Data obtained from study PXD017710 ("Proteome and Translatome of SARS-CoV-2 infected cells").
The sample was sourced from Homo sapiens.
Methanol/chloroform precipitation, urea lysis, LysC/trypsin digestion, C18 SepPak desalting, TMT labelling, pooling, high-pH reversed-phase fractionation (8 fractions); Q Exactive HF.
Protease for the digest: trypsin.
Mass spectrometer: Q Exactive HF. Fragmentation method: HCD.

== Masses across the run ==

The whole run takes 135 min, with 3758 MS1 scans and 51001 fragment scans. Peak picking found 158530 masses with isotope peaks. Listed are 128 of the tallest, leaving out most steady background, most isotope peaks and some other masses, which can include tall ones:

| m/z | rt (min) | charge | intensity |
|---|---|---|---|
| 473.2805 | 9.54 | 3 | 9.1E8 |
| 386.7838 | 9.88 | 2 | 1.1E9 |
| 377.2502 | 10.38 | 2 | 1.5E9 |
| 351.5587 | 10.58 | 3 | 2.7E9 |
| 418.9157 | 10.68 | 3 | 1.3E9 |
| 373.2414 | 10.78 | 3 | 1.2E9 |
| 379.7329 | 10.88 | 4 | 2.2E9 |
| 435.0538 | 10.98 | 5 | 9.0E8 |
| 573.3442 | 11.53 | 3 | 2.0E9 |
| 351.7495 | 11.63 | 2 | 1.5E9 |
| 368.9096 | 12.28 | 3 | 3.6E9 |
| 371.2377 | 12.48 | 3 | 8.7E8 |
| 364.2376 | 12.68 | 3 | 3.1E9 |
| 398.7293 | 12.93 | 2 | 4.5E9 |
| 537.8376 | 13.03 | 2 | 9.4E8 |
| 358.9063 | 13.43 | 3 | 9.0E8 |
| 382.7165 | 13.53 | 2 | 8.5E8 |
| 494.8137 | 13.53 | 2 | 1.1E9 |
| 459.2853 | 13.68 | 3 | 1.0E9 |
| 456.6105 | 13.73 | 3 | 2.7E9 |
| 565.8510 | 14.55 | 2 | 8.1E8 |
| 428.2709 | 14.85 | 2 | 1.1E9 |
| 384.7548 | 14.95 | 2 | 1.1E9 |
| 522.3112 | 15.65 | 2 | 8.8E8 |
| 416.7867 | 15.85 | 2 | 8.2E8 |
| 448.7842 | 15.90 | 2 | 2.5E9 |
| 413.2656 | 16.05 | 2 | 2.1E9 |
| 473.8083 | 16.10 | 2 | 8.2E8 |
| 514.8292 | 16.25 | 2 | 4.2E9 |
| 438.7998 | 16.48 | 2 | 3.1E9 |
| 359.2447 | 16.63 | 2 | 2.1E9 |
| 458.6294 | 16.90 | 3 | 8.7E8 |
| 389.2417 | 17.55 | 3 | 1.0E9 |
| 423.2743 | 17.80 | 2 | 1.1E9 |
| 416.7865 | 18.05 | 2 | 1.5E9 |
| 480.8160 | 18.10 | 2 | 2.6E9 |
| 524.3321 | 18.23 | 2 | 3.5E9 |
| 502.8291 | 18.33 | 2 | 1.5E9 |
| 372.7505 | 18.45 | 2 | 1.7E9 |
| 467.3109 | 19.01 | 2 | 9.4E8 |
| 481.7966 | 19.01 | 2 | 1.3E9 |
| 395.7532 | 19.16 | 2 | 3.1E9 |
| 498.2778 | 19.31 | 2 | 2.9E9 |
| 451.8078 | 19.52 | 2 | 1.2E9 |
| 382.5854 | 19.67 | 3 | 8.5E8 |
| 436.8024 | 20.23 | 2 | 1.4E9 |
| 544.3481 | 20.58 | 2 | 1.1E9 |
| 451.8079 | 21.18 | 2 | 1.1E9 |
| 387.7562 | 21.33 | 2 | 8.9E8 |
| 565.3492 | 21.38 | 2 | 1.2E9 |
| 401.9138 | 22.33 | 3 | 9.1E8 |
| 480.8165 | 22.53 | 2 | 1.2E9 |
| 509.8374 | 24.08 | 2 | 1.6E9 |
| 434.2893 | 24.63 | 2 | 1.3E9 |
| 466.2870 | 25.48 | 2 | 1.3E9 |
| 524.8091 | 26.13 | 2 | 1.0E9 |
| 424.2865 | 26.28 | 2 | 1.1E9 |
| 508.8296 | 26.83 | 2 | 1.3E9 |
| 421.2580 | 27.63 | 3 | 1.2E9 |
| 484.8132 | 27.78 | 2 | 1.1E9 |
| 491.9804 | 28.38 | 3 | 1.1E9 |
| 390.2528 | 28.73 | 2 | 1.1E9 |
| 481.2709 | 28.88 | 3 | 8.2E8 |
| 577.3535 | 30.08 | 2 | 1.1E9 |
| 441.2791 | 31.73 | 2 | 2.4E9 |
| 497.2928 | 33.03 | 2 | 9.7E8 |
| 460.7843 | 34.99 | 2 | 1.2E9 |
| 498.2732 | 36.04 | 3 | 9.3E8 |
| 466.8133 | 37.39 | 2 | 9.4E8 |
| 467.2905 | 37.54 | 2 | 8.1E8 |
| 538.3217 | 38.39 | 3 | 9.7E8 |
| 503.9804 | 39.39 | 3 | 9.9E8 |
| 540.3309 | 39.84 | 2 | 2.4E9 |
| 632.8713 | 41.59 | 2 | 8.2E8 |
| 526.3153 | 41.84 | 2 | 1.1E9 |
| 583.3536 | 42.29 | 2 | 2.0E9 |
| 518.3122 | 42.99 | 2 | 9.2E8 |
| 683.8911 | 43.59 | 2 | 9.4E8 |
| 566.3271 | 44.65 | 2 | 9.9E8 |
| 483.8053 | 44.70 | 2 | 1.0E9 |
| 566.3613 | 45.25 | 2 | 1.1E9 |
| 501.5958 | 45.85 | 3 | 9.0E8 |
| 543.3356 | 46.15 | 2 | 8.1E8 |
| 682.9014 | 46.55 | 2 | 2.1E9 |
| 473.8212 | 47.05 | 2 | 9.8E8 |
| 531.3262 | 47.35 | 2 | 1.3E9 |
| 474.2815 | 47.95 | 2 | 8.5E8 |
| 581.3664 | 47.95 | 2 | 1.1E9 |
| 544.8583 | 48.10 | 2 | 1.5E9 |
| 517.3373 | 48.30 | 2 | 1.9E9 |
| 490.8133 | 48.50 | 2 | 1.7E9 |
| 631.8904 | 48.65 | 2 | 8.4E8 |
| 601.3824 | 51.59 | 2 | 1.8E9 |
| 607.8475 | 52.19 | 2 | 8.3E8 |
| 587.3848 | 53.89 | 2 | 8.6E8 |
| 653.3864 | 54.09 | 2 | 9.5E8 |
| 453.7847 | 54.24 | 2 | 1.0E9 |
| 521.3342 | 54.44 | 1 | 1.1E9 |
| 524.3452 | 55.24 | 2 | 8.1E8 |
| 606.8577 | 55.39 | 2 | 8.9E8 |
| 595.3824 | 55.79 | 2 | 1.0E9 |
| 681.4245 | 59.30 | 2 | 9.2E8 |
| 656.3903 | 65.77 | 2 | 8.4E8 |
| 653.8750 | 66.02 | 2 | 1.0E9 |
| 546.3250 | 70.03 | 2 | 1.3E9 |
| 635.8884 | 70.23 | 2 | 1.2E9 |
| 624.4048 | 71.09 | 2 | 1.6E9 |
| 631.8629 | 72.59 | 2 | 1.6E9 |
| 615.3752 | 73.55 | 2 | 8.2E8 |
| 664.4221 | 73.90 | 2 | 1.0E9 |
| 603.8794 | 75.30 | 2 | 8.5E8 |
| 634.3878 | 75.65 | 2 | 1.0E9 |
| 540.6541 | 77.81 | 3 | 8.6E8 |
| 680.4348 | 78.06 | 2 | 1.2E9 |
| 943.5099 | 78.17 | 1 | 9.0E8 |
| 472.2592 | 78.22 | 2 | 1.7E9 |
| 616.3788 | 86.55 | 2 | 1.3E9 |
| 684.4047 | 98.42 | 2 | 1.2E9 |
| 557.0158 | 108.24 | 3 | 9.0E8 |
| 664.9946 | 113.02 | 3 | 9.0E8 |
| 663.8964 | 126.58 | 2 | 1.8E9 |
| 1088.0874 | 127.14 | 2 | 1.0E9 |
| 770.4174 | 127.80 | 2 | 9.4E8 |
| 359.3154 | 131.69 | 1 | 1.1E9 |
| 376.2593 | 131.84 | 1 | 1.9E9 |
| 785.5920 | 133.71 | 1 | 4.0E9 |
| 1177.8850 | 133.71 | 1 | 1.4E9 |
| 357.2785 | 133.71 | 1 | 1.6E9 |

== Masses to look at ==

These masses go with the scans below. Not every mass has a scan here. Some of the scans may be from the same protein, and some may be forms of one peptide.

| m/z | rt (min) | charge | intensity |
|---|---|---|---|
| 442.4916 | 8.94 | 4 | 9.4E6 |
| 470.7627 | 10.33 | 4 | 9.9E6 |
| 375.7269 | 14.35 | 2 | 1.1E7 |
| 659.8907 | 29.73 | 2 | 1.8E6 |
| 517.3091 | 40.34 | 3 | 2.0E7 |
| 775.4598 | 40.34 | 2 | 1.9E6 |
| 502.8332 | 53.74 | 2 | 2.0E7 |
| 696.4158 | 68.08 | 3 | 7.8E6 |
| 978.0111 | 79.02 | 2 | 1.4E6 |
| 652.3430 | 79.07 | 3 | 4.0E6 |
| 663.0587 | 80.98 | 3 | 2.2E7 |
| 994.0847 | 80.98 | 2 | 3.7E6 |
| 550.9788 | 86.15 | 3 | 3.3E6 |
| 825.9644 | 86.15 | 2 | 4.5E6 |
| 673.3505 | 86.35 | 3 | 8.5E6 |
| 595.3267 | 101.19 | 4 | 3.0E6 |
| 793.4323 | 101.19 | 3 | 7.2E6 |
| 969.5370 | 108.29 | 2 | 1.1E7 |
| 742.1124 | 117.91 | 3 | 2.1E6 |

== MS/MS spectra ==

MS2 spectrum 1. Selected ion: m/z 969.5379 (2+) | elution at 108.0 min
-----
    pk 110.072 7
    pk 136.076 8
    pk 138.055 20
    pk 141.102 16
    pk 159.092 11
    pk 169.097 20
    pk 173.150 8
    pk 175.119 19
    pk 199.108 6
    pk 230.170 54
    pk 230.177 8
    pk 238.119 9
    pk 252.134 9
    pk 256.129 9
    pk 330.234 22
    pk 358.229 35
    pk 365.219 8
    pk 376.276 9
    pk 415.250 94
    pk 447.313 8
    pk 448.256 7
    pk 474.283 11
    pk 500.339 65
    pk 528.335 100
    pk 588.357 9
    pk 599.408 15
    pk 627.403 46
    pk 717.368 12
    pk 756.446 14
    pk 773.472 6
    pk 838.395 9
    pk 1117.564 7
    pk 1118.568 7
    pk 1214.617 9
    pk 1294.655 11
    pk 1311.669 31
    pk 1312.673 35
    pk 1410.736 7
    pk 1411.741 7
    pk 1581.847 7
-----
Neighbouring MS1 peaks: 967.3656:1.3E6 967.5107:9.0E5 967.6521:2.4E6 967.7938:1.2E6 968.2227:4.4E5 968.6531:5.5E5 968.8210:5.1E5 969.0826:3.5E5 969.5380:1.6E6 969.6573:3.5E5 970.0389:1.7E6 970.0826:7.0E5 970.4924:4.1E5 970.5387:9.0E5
Matches:
1) [+229.1629]-QGIVPPGLTENELWR | 99%
Identified fragments: 528.335 [b3]; 415.250 [b2]; 500.339 [a3]; 230.170 [intact tag]; 627.403 [b4]; 358.229 [b1]; 1312.673 [y11 M+1]; 1311.669 [y11]; 330.234 [a1]; 175.119 [y1]; 599.408 [a4]; 717.368 [y5]; 159.092 [immonium W]; 474.283 [y3]; 252.134 [internal-PPG]; 1214.617 [y10]; 365.219 [internal-PPGL]; 1118.568 [y9 M+1]; 1411.741 [y12 M+1]; 1410.736 [y12]; 1117.564 [y9]

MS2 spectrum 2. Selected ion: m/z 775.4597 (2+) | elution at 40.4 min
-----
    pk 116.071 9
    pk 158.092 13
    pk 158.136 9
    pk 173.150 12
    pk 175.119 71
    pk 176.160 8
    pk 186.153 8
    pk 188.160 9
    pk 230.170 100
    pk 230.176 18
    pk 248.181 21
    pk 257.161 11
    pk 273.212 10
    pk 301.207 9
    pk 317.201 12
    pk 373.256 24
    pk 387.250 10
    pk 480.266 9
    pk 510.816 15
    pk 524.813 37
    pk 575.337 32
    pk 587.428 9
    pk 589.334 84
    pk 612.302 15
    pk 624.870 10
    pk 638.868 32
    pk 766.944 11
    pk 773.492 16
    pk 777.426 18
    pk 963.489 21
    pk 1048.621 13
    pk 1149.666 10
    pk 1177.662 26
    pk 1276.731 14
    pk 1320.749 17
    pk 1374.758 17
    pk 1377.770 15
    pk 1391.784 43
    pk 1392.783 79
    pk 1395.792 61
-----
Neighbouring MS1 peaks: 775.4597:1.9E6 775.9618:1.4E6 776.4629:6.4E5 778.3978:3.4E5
Matches:
1) [+229.1629]-K[+229.1629]GEFQEVVR | 99%
Identified fragments: 230.170 [intact tag]; 589.334 [b6²⁺]; 175.119 [y1]; 524.813 [b5²⁺]; 638.868 [b7²⁺]; 1177.662 [b6]; 373.256 [y3]; 963.489 [y8]; 777.426 [y6]; 773.492 [b3]; 1276.731 [b7]; 1048.621 [b5]; 158.092 [y1-NH3]; 257.161 [y2-NH3]; 766.944 [precursor-NH3²⁺]; 1149.666 [a6]; 587.428 [b1]

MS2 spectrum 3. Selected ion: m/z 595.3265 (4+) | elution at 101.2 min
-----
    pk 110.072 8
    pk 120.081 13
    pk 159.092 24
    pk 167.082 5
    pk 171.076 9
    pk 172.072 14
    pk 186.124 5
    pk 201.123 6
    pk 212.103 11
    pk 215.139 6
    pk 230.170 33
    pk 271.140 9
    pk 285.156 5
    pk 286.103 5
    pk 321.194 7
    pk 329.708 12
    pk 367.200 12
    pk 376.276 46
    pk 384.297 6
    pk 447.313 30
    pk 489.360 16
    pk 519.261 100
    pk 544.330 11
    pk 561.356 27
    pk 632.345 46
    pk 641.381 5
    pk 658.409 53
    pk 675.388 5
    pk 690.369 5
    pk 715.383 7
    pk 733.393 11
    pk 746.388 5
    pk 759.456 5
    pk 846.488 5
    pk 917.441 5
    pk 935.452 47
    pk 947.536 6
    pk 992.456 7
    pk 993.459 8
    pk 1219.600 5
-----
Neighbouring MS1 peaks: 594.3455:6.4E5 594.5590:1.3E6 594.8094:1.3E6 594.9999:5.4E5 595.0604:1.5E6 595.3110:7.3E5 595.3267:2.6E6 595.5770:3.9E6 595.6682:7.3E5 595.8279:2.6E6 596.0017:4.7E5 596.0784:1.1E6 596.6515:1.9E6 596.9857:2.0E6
Matches:
1) [+229.1629]-SSDITSDLGNVLTSTPNAK[+229.1629] | 99%
Identified fragments: 519.261 [b3]; 658.409 [y4]; 935.452 [b7]; 376.276 [y1]; 632.345 [b4]; 230.170 [intact tag]; 447.313 [y2]; 561.356 [y3]; 172.072 [internal-GN]; 329.708 [y4²⁺]; 733.393 [b5]; 544.330 [y3-NH3]; 212.103 [internal-PN]; 271.140 [internal-GNV]; 321.194 [y4-NH3²⁺]; 715.383 [b5-H2O]; 215.139 [internal-IT]; 947.536 [y7]; 1219.600 [b10]; 846.488 [y6]; 641.381 [y4-NH3]; 917.441 [b7-H2O]; 759.456 [y5]; 285.156 [internal-LGN]

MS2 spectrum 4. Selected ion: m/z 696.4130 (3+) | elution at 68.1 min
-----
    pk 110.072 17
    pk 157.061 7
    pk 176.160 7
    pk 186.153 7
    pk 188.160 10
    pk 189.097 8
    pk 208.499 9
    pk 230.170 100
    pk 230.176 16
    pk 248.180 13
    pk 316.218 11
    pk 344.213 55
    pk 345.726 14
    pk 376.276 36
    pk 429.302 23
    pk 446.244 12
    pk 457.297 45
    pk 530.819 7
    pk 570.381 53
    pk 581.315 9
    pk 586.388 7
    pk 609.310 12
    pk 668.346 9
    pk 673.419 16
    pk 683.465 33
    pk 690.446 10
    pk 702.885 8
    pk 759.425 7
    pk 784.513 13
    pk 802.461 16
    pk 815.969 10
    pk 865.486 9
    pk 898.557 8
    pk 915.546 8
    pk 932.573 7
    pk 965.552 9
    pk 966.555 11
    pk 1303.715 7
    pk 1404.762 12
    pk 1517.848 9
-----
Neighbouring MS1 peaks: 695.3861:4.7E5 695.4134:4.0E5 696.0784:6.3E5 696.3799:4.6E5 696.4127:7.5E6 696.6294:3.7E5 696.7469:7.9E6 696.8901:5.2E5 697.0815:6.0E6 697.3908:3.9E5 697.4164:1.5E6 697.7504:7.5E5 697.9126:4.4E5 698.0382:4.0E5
Matches:
1) [+229.1629]-NILLTNEQLESARK[+229.1629] | 99%
Identified fragments: 230.170 [intact tag]; 344.213 [b1]; 570.381 [b3]; 457.297 [b2]; 376.276 [y1]; 683.465 [b4]; 429.302 [a2]; 802.461 [y5-NH3]; 673.419 [y4-NH3]; 345.726 [y4²⁺]; 784.513 [b5]; 1404.762 [y10]; 316.218 [a1]; 815.969 [y12²⁺]; 690.446 [y4]; 1517.848 [y11]; 898.557 [b6]; 702.885 [y10²⁺]; 915.546 [y6-NH3]; 586.388 [y3-NH3]; 759.425 [y11²⁺]; 1303.715 [y9]; 530.819 [y7²⁺]; 932.573 [y6]

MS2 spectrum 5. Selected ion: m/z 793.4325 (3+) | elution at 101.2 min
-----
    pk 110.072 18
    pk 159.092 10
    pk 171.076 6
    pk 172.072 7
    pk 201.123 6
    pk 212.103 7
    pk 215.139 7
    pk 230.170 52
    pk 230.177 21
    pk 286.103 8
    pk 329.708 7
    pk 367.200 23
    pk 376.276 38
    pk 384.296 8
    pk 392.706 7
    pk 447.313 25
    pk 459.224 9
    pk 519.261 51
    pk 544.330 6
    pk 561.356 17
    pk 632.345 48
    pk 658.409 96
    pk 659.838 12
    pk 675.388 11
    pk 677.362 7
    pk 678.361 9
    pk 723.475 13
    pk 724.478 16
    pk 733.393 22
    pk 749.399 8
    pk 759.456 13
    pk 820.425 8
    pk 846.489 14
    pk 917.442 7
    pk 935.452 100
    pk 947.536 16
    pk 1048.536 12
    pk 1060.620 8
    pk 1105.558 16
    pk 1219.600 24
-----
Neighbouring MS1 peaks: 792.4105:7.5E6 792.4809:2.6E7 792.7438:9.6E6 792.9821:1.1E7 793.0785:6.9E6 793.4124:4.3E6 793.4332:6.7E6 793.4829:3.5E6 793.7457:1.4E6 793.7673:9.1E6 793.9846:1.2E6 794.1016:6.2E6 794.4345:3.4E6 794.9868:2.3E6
Same neutral mass as scan 3, at another charge and at about the same time. Recurring here: scan 3's y1, y2, y3, y4, y4²⁺, y5, y6 and y7.
Matches:
1) [+229.1629]-SSDITSDLGNVLTSTPNAK[+229.1629] | 99%
Identified fragments: 935.452 [b7]; 658.409 [y4]; 230.170 [intact tag]; 519.261 [b3]; 632.345 [b4]; 376.276 [y1]; 447.313 [y2]; 1219.600 [b10]; 733.393 [b5]; 561.356 [y3]; 1105.558 [b9]; 947.536 [y7]; 846.489 [y6]; 759.456 [y5]; 1048.536 [b8]; 820.425 [b6]; 1060.620 [y8]; 329.708 [y4²⁺]; 917.442 [b7-H2O]; 172.072 [internal-GN]; 212.103 [internal-PN]; 215.139 [internal-IT]; 544.330 [y3-NH3]

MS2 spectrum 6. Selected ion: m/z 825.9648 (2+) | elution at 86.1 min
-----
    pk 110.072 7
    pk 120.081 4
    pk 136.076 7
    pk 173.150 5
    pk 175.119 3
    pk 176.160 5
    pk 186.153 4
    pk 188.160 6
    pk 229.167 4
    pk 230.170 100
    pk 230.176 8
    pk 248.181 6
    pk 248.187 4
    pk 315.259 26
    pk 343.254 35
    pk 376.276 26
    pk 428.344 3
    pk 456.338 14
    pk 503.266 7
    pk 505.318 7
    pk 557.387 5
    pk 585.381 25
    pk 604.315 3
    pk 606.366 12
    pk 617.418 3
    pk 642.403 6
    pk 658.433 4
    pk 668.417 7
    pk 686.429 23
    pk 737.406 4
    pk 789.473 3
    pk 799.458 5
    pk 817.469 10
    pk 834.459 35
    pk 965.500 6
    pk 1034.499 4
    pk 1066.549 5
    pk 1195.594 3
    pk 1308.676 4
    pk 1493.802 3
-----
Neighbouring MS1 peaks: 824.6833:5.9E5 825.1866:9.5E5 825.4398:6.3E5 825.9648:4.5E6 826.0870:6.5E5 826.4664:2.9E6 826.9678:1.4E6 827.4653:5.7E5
Matches:
1) [+229.1629]-IIETMPMTEK[+229.1629] | 99%
Identified fragments: 230.170 [intact tag]; 343.254 [b1]; 834.459 [y5]; 315.259 [a1]; 376.276 [y1]; 585.381 [b3]; 686.429 [b4]; 456.338 [b2]; 606.366 [y3]; 817.469 [b5]; 505.318 [y2]; 668.417 [b4-H2O]; 965.500 [y6]; 799.458 [b5-H2O]; 557.387 [a3]; 1066.549 [y7]; 658.433 [a4]; 1308.676 [y9]; 737.406 [y4]; 428.344 [a2]; 1195.594 [y8]; 789.473 [a5]

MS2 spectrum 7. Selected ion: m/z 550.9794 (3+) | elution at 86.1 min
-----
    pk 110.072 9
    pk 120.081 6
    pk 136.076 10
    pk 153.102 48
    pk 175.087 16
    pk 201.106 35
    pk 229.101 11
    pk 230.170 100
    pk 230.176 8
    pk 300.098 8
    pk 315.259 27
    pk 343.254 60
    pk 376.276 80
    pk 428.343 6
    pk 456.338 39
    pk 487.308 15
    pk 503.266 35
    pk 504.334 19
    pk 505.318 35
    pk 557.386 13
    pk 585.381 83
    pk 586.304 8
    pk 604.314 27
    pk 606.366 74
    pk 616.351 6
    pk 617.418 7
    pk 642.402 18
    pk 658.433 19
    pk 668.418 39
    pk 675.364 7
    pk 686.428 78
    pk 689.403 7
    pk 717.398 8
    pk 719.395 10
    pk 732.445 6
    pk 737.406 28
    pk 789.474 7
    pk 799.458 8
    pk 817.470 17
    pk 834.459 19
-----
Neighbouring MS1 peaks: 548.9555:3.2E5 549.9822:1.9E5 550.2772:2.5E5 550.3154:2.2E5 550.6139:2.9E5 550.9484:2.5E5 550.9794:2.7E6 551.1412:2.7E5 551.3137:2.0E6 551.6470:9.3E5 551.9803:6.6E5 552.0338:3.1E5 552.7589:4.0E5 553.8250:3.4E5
Same neutral mass as scan 6, at another charge and at about the same time. The peaks in common include scan 6's b3, b4, b5, y1, y2, y3, y4 and y5.
Matches:
1) [+229.1629]-IIETMPMTEK[+229.1629] | 99%
Identified fragments: 230.170 [intact tag]; 585.381 [b3]; 376.276 [y1]; 686.428 [b4]; 606.366 [y3]; 343.254 [b1]; 456.338 [b2]; 668.418 [b4-H2O]; 201.106 [internal-MP-CO]; 505.318 [y2]; 737.406 [y4]; 315.259 [a1]; 834.459 [y5]; 658.433 [a4]; 817.470 [b5]; 487.308 [y2-H2O]; 557.386 [a3]; 229.101 [internal-MP]; 719.395 [y4-H2O]; 799.458 [b5-H2O]; 789.474 [a5]; 428.343 [a2]

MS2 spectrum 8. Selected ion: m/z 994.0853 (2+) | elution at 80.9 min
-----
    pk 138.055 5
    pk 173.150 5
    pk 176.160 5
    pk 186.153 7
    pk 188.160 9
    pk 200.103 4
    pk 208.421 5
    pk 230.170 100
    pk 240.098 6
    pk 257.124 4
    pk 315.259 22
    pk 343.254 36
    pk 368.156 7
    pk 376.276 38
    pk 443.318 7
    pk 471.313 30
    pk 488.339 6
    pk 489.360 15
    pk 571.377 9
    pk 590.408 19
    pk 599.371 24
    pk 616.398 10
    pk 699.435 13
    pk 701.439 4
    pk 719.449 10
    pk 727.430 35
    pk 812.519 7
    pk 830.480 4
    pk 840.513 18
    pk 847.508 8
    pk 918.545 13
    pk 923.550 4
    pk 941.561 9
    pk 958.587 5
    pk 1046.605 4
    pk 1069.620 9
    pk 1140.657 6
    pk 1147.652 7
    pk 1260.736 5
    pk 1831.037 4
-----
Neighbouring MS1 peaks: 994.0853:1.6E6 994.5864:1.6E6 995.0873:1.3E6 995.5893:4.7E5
Matches:
1) [+229.1629]-LQQQLTQAQETLK[+229.1629] | 99%
Identified fragments: 230.170 [intact tag]; 376.276 [y1]; 343.254 [b1]; 727.430 [b4]; 471.313 [b2]; 599.371 [b3]; 315.259 [a1]; 590.408 [y3]; 840.513 [b5]; 489.360 [y2]; 699.435 [a4]; 918.545 [y6]; 719.449 [y4]; 941.561 [b6]; 1069.620 [b7]; 571.377 [a3]; 847.508 [y5]; 443.318 [a2]; 1147.652 [y8]; 812.519 [a5]; 1140.657 [b8]; 1260.736 [y9]; 1046.605 [y7]; 923.550 [b6-H2O]; 257.124 [internal-QQ]; 830.480 [y5-NH3]; 701.439 [y4-H2O]; 200.103 [internal-QA]

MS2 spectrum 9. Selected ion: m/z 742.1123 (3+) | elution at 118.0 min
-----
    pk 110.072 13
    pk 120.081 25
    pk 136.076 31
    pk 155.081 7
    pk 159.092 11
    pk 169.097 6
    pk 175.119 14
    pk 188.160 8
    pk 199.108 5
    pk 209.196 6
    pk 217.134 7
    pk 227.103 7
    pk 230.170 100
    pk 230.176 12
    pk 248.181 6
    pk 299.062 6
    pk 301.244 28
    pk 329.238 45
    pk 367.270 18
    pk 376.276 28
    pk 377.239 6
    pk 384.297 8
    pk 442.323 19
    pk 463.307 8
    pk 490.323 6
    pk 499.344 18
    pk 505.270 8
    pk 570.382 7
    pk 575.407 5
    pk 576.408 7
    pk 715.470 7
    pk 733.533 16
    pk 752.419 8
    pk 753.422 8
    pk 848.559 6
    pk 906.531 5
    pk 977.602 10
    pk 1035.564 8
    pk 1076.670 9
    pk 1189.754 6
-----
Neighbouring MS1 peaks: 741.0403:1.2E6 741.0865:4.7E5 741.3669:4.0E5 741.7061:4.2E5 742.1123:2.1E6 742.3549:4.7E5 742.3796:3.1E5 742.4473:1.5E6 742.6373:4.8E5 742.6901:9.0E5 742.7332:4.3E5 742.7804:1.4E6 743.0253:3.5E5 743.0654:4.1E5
Matches:
1) [+229.1629]-VIGPFYEIVEDK[+229.1629]K[+229.1629] | 99%
Identified fragments: 230.170 [intact tag]; 329.238 [b1]; 136.076 [immonium Y]; 376.276 [y1]; 301.244 [a1]; 120.081 [immonium F]; 442.323 [b2]; 499.344 [b3]; 367.270 [y2²⁺]; 733.533 [y2]; 977.602 [y4]; 1076.670 [y5]; 1035.564 [b7]; 155.081 [internal-GP]; 1189.754 [y6]; 848.559 [y3]; 906.531 [b6]

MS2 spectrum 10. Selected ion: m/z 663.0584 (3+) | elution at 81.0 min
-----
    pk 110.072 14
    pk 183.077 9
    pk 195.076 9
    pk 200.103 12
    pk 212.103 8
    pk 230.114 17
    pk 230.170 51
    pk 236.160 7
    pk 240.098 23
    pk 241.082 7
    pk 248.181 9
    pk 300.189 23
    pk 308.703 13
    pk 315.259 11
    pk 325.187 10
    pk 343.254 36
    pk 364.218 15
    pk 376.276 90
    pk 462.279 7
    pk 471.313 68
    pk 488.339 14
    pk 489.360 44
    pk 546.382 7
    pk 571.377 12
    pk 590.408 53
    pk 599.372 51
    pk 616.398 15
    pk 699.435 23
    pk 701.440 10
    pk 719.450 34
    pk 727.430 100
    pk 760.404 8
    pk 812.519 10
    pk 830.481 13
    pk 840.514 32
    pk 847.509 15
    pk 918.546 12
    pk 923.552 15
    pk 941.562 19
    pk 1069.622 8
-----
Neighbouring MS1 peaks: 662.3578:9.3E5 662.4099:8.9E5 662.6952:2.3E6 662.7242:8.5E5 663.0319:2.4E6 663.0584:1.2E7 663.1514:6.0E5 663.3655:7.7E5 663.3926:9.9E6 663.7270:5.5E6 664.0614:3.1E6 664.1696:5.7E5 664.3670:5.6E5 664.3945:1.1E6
The same neutral mass as scan 8, in a different charge state and at about the same time. The peaks in common include scan 8's b6, b7, y1, y2, y3, y4, y5 and y6.
Matches:
1) [+229.1629]-LQQQLTQAQETLK[+229.1629] | 99%
Identified fragments: 727.430 [b4]; 376.276 [y1]; 471.313 [b2]; 590.408 [y3]; 230.170 [intact tag]; 599.372 [b3]; 489.360 [y2]; 343.254 [b1]; 719.450 [y4]; 840.514 [b5]; 699.435 [a4]; 941.562 [b6]; 230.114 [internal-TQ]; 847.509 [y5]; 923.552 [b6-H2O]; 830.481 [y5-NH3]; 918.546 [y6]; 571.377 [a3]; 200.103 [internal-QA]; 315.259 [a1]; 701.440 [y4-H2O]; 812.519 [a5]; 1069.622 [b7]; 212.103 [internal-TQ-H2O]

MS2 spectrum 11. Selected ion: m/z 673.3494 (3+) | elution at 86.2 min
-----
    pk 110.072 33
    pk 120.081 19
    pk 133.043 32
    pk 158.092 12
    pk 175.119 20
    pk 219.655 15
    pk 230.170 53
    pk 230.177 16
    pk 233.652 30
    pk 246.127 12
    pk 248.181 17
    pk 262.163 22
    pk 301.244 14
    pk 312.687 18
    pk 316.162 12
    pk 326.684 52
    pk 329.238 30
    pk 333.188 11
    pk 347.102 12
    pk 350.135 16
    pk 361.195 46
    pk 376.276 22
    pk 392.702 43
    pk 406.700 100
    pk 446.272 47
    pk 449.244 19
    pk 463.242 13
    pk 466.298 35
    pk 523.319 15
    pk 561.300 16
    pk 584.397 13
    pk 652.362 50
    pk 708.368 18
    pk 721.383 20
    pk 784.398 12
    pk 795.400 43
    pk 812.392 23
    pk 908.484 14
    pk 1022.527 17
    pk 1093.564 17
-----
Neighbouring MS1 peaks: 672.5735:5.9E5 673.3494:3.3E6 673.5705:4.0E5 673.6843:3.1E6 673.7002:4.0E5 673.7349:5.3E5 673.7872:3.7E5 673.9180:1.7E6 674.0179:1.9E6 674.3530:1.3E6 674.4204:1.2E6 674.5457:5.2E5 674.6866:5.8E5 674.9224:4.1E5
Matches:
1) [+229.1629]-VHGEC[+57.0215]IANLSFDITGR | 99%
Identified fragments: 406.700 [b5²⁺]; 230.170 [intact tag]; 326.684 [b4²⁺]; 652.362 [b4]; 446.272 [y4]; 795.400 [y7]; 466.298 [b2]; 110.072 [immonium H]; 133.043 [immonium C(cam)]; 233.652 [b2²⁺]; 329.238 [b1]; 812.392 [b5]; 262.163 [b3²⁺]; 175.119 [y1]; 120.081 [immonium F]; 708.368 [y6]; 1093.564 [y10]; 1022.527 [y9]; 561.300 [y5]; 350.135 [internal-SFD]; 523.319 [b3]; 908.484 [y8]; 301.244 [a1]; 463.242 [b6²⁺]; 158.092 [y1-NH3]; 784.398 [a5]; 347.102 [internal-GEC[+57.0215]]; 316.162 [y3-NH3]; 333.188 [y3]

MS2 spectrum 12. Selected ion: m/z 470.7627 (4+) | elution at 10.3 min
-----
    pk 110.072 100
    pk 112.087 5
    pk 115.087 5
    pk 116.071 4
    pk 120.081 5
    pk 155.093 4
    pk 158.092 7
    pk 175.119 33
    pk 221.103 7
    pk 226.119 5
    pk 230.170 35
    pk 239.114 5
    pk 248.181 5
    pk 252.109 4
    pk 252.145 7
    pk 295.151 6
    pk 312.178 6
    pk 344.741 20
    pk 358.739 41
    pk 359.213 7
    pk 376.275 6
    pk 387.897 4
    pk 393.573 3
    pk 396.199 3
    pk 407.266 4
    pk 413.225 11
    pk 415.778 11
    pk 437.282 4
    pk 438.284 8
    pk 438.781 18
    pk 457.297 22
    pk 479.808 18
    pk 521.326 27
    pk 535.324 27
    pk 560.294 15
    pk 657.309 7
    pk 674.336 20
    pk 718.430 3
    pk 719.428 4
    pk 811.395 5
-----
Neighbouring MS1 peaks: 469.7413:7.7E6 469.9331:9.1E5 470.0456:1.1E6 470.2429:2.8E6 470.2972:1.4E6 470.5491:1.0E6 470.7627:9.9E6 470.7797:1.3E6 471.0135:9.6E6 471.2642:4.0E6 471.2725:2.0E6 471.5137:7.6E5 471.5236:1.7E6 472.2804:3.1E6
Matches:
1) [+229.1629]-EK[+229.1629]PQQHNFTHR | 99%
Identified fragments: 110.072 [immonium H]; 358.739 [b2²⁺]; 230.170 [intact tag]; 175.119 [y1]; 535.324 [b5²⁺]; 674.336 [y5]; 560.294 [y4]; 413.225 [y3]; 158.092 [y1-NH3]; 359.213 [b1]; 221.103 [internal-TH-H2O]; 657.309 [y5-NH3]; 295.151 [y2-NH3]; 312.178 [y2]; 239.114 [internal-TH]; 811.395 [y6]; 120.081 [immonium F]; 226.119 [internal-PQ]; 112.087 [immonium R-NH3]; 407.266 [b3²⁺]; 252.109 [internal-HN]; 396.199 [y3-NH3]

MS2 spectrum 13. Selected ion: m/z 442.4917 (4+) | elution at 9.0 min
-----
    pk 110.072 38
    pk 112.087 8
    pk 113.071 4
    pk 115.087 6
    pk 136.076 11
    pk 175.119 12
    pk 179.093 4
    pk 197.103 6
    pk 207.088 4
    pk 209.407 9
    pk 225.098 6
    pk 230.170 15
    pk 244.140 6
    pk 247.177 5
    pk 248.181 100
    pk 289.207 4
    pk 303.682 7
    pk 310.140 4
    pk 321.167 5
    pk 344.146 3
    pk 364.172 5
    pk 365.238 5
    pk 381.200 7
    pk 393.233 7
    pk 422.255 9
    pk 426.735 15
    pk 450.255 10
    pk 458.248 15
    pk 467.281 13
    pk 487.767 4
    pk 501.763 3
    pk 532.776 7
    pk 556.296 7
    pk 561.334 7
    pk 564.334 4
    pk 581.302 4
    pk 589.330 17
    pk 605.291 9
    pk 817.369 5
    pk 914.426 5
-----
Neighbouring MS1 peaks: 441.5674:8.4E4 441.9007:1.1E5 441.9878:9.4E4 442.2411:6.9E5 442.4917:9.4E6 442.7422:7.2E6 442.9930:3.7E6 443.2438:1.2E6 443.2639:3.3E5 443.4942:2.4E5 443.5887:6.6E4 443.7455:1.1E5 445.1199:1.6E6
Matches: unassigned

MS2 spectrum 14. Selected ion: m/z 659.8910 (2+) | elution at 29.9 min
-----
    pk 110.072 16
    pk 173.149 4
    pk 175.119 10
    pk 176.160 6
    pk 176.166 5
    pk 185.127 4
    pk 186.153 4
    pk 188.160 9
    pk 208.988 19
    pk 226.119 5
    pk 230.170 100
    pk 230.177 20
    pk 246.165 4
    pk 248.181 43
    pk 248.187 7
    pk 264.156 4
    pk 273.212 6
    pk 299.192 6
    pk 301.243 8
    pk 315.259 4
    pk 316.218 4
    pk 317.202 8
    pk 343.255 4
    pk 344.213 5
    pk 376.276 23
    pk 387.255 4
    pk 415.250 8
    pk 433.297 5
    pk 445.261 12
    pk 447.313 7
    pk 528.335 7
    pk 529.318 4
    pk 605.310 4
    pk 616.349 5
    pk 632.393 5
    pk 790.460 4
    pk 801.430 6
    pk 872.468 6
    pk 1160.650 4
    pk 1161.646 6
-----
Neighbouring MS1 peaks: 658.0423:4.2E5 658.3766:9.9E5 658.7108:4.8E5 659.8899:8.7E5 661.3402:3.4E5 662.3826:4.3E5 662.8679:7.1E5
Matches:
1) [+229.1629]-LGESANAAK[+229.1629] | 99%
Identified fragments: 230.170 [intact tag]; 376.276 [y1]; 447.313 [y2]; 801.430 [b6]; 872.468 [b7]; 632.393 [y4]; 616.349 [b4]; 529.318 [b3]; 315.259 [a1]; 790.460 [y6]; 343.255 [b1]

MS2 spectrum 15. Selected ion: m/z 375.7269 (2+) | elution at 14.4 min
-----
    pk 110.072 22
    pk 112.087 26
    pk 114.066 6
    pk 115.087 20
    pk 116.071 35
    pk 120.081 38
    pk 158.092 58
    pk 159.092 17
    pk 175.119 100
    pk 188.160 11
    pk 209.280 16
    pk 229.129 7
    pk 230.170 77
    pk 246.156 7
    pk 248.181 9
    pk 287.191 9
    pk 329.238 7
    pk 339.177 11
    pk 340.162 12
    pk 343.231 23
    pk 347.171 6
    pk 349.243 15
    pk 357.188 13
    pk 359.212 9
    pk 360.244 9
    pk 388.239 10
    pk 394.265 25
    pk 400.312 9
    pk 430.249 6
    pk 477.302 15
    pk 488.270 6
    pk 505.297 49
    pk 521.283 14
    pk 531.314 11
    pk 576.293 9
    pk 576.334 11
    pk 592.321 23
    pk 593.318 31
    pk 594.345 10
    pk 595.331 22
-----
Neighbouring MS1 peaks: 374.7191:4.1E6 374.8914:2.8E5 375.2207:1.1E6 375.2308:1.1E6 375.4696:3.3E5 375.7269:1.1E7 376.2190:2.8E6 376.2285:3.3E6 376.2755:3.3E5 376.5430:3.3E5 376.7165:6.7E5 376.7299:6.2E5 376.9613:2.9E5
Matches: no reliable match

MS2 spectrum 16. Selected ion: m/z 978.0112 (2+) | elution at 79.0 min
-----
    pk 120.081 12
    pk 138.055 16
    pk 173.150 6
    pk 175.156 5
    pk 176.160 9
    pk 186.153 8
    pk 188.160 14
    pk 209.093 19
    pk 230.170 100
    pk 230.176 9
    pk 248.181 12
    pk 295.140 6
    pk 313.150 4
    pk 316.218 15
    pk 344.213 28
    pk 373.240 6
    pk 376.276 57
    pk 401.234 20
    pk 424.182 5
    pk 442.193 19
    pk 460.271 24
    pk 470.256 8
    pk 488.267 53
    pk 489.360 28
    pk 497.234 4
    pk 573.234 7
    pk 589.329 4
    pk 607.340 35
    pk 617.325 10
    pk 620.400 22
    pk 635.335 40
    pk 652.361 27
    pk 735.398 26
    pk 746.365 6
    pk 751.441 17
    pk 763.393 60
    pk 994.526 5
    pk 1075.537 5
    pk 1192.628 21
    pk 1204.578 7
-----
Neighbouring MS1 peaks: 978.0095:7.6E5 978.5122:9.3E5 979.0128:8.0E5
Matches:
1) [+229.1629]-NGSFQPTNEMMLK[+229.1629] | 99%
Identified fragments: 230.170 [intact tag]; 763.393 [b5]; 376.276 [y1]; 488.267 [b3]; 635.335 [b4]; 607.340 [a4]; 489.360 [y2]; 344.213 [b1]; 735.398 [a5]; 460.271 [a3]; 620.400 [y3]; 1192.628 [y8]; 401.234 [b2]; 442.193 [internal-PTNE]; 751.441 [y4]; 316.218 [a1]; 120.081 [immonium F]; 617.325 [b4-H2O]; 470.256 [b3-H2O]; 573.234 [internal-PTNEM]; 1204.578 [b9]; 746.365 [b5-NH3]; 295.140 [internal-PTN-H2O]; 373.240 [a2]; 994.526 [y6]; 1075.537 [b8]; 313.150 [internal-PTN]

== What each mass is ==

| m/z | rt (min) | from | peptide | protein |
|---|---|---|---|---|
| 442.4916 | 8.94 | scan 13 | unassigned | - |
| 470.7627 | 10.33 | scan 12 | [+229.1629]-EK[+229.1629]PQQHNFTHR | TBL2 |
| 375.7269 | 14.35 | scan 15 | unassigned | - |
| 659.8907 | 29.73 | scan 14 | [+229.1629]-LGESANAAK[+229.1629] | SFXN1 |
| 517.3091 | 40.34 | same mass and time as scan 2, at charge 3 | [+229.1629]-K[+229.1629]GEFQEVVR | TBL2 |
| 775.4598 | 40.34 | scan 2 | [+229.1629]-K[+229.1629]GEFQEVVR | TBL2 |
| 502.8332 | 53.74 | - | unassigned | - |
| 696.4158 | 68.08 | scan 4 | [+229.1629]-NILLTNEQLESARK[+229.1629] | SFXN1 |
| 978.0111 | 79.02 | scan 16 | [+229.1629]-NGSFQPTNEMMLK[+229.1629] | ACBD5 |
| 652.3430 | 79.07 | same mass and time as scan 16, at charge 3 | [+229.1629]-NGSFQPTNEMMLK[+229.1629] | ACBD5 |
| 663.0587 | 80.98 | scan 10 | [+229.1629]-LQQQLTQAQETLK[+229.1629] | TBL2 |
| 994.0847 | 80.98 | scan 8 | [+229.1629]-LQQQLTQAQETLK[+229.1629] | TBL2 |
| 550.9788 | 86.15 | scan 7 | [+229.1629]-IIETMPMTEK[+229.1629] | ACBD5 |
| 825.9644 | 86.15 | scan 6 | [+229.1629]-IIETMPMTEK[+229.1629] | ACBD5 |
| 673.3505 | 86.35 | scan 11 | [+229.1629]-VHGEC[+57.0215]IANLSFDITGR | TBL2 |
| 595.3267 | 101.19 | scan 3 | [+229.1629]-SSDITSDLGNVLTSTPNAK[+229.1629] | a variant or close relative of ACBD5 |
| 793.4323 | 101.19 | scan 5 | [+229.1629]-SSDITSDLGNVLTSTPNAK[+229.1629] | a variant or close relative of ACBD5 |
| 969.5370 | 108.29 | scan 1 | [+229.1629]-QGIVPPGLTENELWR | SFXN1 |
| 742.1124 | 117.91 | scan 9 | [+229.1629]-VIGPFYEIVEDK[+229.1629]K[+229.1629] | ACBD5 |

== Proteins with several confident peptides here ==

- Scans 1, 4 and 14: 3 peptides of Sideroflexin-1 (SFXN1, Q9H9B4). These scans cover residues 36-49, 56-70 and 215-223 of its 322 residues.
- Scans 2, 8, 10, 11 and 12: 4 peptides of Transducin beta-like protein 2 (TBL2, Q9Y4P3). These scans cover residues 70-80, 263-271, 371-386 and 428-440 of its 447 residues.
- Scans 3, 5, 6, 7, 9 and 16: 4 peptides of Acyl-CoA-binding domain-containing protein 5 (ACBD5, Q5T8D3) or of its close relatives.